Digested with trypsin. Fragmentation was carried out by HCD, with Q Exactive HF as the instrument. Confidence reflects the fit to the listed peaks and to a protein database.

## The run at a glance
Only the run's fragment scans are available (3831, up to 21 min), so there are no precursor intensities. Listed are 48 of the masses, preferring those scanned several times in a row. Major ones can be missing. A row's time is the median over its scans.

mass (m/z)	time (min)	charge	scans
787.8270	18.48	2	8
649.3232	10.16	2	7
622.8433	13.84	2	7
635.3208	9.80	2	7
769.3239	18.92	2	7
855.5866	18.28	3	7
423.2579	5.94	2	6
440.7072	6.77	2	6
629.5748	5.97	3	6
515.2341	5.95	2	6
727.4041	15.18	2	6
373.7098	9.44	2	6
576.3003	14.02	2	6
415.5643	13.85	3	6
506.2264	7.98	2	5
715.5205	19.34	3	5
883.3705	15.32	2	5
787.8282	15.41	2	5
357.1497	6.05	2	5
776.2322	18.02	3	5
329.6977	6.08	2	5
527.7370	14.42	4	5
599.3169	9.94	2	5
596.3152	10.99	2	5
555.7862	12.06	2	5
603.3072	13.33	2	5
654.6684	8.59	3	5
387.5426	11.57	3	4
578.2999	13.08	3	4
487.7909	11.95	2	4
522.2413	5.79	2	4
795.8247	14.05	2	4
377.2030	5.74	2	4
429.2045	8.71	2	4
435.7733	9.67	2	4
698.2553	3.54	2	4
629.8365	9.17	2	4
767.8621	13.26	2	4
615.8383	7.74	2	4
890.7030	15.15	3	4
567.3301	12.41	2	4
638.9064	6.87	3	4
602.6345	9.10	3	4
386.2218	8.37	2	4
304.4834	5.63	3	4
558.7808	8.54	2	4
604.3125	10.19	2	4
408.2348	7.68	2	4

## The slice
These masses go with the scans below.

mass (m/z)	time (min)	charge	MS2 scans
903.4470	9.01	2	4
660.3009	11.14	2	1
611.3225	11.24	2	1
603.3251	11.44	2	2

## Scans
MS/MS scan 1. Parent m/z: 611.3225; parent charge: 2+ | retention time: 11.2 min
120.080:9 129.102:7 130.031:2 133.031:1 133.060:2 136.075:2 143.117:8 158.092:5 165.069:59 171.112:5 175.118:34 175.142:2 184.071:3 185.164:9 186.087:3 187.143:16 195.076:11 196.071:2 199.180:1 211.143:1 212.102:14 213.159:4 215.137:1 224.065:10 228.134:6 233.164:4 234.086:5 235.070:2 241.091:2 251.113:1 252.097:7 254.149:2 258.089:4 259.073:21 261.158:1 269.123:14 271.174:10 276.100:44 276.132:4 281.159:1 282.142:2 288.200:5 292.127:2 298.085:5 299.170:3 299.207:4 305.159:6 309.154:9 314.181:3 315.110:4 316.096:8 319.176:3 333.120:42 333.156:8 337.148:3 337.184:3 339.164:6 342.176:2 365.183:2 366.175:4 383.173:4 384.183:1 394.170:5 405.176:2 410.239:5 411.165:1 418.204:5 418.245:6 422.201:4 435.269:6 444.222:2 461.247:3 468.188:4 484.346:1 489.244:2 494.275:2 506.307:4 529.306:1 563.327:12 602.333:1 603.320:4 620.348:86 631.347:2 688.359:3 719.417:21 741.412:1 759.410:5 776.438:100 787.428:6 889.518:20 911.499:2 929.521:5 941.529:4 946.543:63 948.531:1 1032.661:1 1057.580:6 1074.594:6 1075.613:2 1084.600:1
Peak assignments:
* 175.118 = y1 +R
* 288.200 = y2 +I
* 435.269 = y3 +F
* 506.307 = y4 +A
* 563.327 = y5 +G
* 620.348 = y6 +G
* 719.417 = y7 +V
* 776.438 = y8 +G
* 889.518 = y9 +L
* 946.543 = y10 +G
* 1074.594 = y11 +Q
* 276.100 = b2 +M[+15.9949]Q
* 333.120 = b3 +G
* 158.092 = y1-NH3
* 271.174 = y2-NH3
* 418.245 = y3-NH3
* 603.320 = y6-NH3
* 759.410 = y8-NH3
* 929.521 = y10-NH3
* 1057.580 = y11-NH3
* 212.102 = b2-CH4SO
* 258.089 = b2-H2O
* 259.073 = b2-NH3
* 269.123 = b3-CH4SO
* 315.110 = b3-H2O
* 316.096 = b3-NH3
* 143.117 = internal-GL-CO
* 171.112 = internal-GL
* 186.087 = internal-QG
* 228.134 = internal-GLG
* 233.164 = internal-FI-CO
* 261.158 = internal-FI
* 276.132 = internal-GAF
* 299.170 = internal-QGL
* 333.156 = internal-GGAF
* 120.080 = imm F
Proposed peptides:
- M[+15.9949]QGLGVGGAFIR, near certain

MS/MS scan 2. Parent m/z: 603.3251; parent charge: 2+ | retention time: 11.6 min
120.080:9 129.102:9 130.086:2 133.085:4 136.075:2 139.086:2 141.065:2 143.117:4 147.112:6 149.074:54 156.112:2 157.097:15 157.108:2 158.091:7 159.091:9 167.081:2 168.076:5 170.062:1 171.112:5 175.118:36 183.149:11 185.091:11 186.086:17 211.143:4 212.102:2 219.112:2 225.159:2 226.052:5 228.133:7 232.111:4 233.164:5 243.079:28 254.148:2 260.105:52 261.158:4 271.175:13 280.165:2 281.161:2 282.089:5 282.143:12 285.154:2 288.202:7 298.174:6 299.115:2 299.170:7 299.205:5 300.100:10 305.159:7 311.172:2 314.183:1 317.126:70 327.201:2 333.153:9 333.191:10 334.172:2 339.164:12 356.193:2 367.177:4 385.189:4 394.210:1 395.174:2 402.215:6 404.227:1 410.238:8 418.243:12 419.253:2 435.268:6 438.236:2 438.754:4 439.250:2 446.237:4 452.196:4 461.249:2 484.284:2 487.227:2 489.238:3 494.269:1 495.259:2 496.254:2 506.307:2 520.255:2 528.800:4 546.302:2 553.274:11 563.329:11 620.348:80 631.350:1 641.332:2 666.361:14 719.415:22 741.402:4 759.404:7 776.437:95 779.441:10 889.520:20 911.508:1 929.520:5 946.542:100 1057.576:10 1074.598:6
Relative to scan 1, the neutral mass is about 15.99 Da lighter. Shared peaks include that scan's y4, y5, y6, y7, y8, y9, y10 and y11. Moved by the same mass: scan 1's b2 to 260.105, b3 to 317.126.
Peak assignments:
* 175.118 = y1 +R
* 288.202 = y2 +I
* 435.268 = y3 +F
* 506.307 = y4 +A
* 563.329 = y5 +G
* 620.348 = y6 +G
* 719.415 = y7 +V
* 776.437 = y8 +G
* 889.520 = y9 +L
* 946.542 = y10 +G
* 1074.598 = y11 +Q
* 260.105 = b2 +MQ
* 317.126 = b3 +G
* 487.227 = b5 +LG
* 157.108 = y1-H2O
* 158.091 = y1-NH3
* 271.175 = y2-NH3
* 418.243 = y3-NH3
* 546.302 = y5-NH3
* 759.404 = y8-NH3
* 929.520 = y10-NH3
* 1057.576 = y11-NH3
* 243.079 = b2-NH3
* 299.115 = b3-H2O
* 300.100 = b3-NH3
* 232.111 = a2
* 129.102 = internal-GV-CO
* 143.117 = internal-GL-CO
* 157.097 = internal-GV
* 171.112 = internal-GL
* 186.086 = internal-QG
* 219.112 = internal-AF
* 228.133 = internal-GLG
* 233.164 = internal-FI-CO
* 261.158 = internal-FI
* 285.154 = internal-VGGA
* 299.170 = internal-QGL
* 327.201 = internal-GLGV
* 333.153 = internal-GGAF
* 356.193 = internal-QGLG
* 120.080 = imm F
Proposed peptides:
- MQGLGVGGAFIR, near certain

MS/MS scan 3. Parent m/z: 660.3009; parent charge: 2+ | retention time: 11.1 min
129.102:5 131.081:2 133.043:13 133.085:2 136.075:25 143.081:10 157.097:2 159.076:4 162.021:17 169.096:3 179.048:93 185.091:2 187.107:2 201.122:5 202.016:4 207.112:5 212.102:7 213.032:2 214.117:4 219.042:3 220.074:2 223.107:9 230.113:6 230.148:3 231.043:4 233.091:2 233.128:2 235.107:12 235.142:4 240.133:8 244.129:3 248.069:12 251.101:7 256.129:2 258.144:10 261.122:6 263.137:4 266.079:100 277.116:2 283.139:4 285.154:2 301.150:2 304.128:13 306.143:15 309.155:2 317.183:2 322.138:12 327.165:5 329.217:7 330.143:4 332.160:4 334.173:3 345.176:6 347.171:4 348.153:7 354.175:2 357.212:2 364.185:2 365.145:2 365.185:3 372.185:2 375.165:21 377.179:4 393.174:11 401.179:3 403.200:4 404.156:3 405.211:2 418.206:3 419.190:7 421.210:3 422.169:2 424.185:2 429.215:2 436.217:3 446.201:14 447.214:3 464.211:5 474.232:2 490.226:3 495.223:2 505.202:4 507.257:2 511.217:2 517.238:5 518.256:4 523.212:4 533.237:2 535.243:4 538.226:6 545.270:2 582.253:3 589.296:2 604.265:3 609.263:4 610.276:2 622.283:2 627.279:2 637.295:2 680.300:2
Peak assignments:
* 179.048 = y1 +C[+57.0215]
* 266.079 = y2 +S
* 365.145 = y3 +V
* 422.169 = y4 +G
* 523.212 = y5 +T
* 622.283 = y6 +V
* 143.081 = b2 +AA
* 230.113 = b3 +S
* 393.174 = b4 +Y
* 464.211 = b5 +A
* 535.243 = b6 +A
* 248.069 = y2-H2O
* 404.156 = y4-H2O
* 505.202 = y5-H2O
* 604.265 = y6-H2O
* 212.102 = b3-H2O
* 375.165 = b4-H2O
* 446.201 = b5-H2O
* 517.238 = b6-H2O
* 680.300 = b7-H2O
* 436.217 = a5
* 507.257 = a6
* 129.102 = internal-GV-CO
* 131.081 = internal-AS-CO
* 157.097 = internal-GV
* 159.076 = internal-AS
* 169.096 = internal-VS-H2O
* 187.107 = internal-VS
* 201.122 = internal-VT
* 207.112 = internal-YA-CO
* 223.107 = internal-SY-CO
* 233.091 = internal-SY-H2O
* 235.107 = internal-YA
* 235.142 = internal-YV-CO
* 240.133 = internal-VTG-H2O
* 244.129 = internal-GVS
* 251.101 = internal-SY
* 258.144 = internal-VTG
* 263.137 = internal-YV
* 304.128 = internal-ASY-H2O
* 306.143 = internal-YAA
* 322.138 = internal-ASY
* 334.173 = internal-AYV
* 345.176 = internal-TGVS
* 357.212 = internal-VTGV
* 364.185 = internal-YVT
* 405.211 = internal-AAYV
* 133.043 = imm C(cam)
* 136.075 = imm Y
Proposed peptides:
- AASYAAYVTGVSC[+57.0215], near certain

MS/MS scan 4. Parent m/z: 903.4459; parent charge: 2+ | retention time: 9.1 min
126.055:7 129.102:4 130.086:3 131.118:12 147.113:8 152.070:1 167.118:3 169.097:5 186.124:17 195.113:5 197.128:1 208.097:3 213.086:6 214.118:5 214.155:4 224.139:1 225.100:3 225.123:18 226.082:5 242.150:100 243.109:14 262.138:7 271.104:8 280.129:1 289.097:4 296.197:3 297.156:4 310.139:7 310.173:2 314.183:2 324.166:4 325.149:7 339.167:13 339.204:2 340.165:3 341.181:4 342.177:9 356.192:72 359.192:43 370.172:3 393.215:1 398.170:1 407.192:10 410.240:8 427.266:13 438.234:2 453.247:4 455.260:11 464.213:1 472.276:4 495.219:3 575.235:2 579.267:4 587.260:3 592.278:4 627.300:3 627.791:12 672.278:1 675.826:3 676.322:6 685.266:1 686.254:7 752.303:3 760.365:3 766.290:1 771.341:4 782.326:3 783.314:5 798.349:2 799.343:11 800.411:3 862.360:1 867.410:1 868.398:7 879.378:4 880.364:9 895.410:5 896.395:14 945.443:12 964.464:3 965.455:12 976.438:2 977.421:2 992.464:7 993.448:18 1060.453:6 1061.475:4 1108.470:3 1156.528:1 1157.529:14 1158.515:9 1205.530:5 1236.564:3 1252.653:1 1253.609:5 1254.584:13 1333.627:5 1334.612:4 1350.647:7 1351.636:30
Peak assignments:
* 147.113 = y1 +K
* 262.138 = y2 +D
* 359.192 = y3 +P
* 472.276 = y4 +I
* 760.365 = y6 +C[+57.0215]Q
* 945.443 = y8 +GQ
* 1157.529 = y10 +PN[+0.9840]
* 579.267 = y10 2+
* 1254.584 = y11 +P
* 627.791 = y11 2+
* 1351.636 = y12 +P
* 676.322 = y12 2+
* 242.150 = b2 +LQ
* 356.192 = b3 +N
* 455.260 = b4 +V
* 1334.612 = b12
* 129.102 = y1-H2O
* 130.086 = y1-NH3
* 341.181 = y3-H2O
* 1236.564 = y11-H2O
* 1333.627 = y12-H2O
* 224.139 = b2-H2O
* 225.123 = b2-NH3
* 339.167 = b3-NH3
* 438.234 = b4-NH3
* 214.155 = a2
* 427.266 = a4
* 167.118 = internal-PP-CO
* 186.124 = internal-NV-CO
* 195.113 = internal-PP
* 197.128 = internal-VP
* 213.086 = internal-PN[+0.9840]
* 214.118 = internal-NV
* 243.109 = internal-QN
* 289.097 = internal-QC[+57.0215]
* 310.139 = internal-PPN[+0.9840]
* 339.204 = internal-QIP
* 342.177 = internal-QNV
* 398.170 = internal-PN[+0.9840]GQ
* 407.192 = internal-PPPN[+0.9840]
* 464.213 = internal-PPPN[+0.9840]G
* 495.219 = internal-PPN[+0.9840]GQ
* 686.254 = internal-PN[+0.9840]GQC[+57.0215]Q
Proposed peptides:
- LQNVPPPN[+0.9840]GQC[+57.0215]QIPDK, near certain

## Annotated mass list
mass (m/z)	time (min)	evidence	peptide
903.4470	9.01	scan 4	LQNVPPPN[+0.9840]GQC[+57.0215]QIPDK
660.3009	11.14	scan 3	AASYAAYVTGVSC[+57.0215]
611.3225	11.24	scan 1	M[+15.9949]QGLGVGGAFIR
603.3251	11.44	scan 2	MQGLGVGGAFIR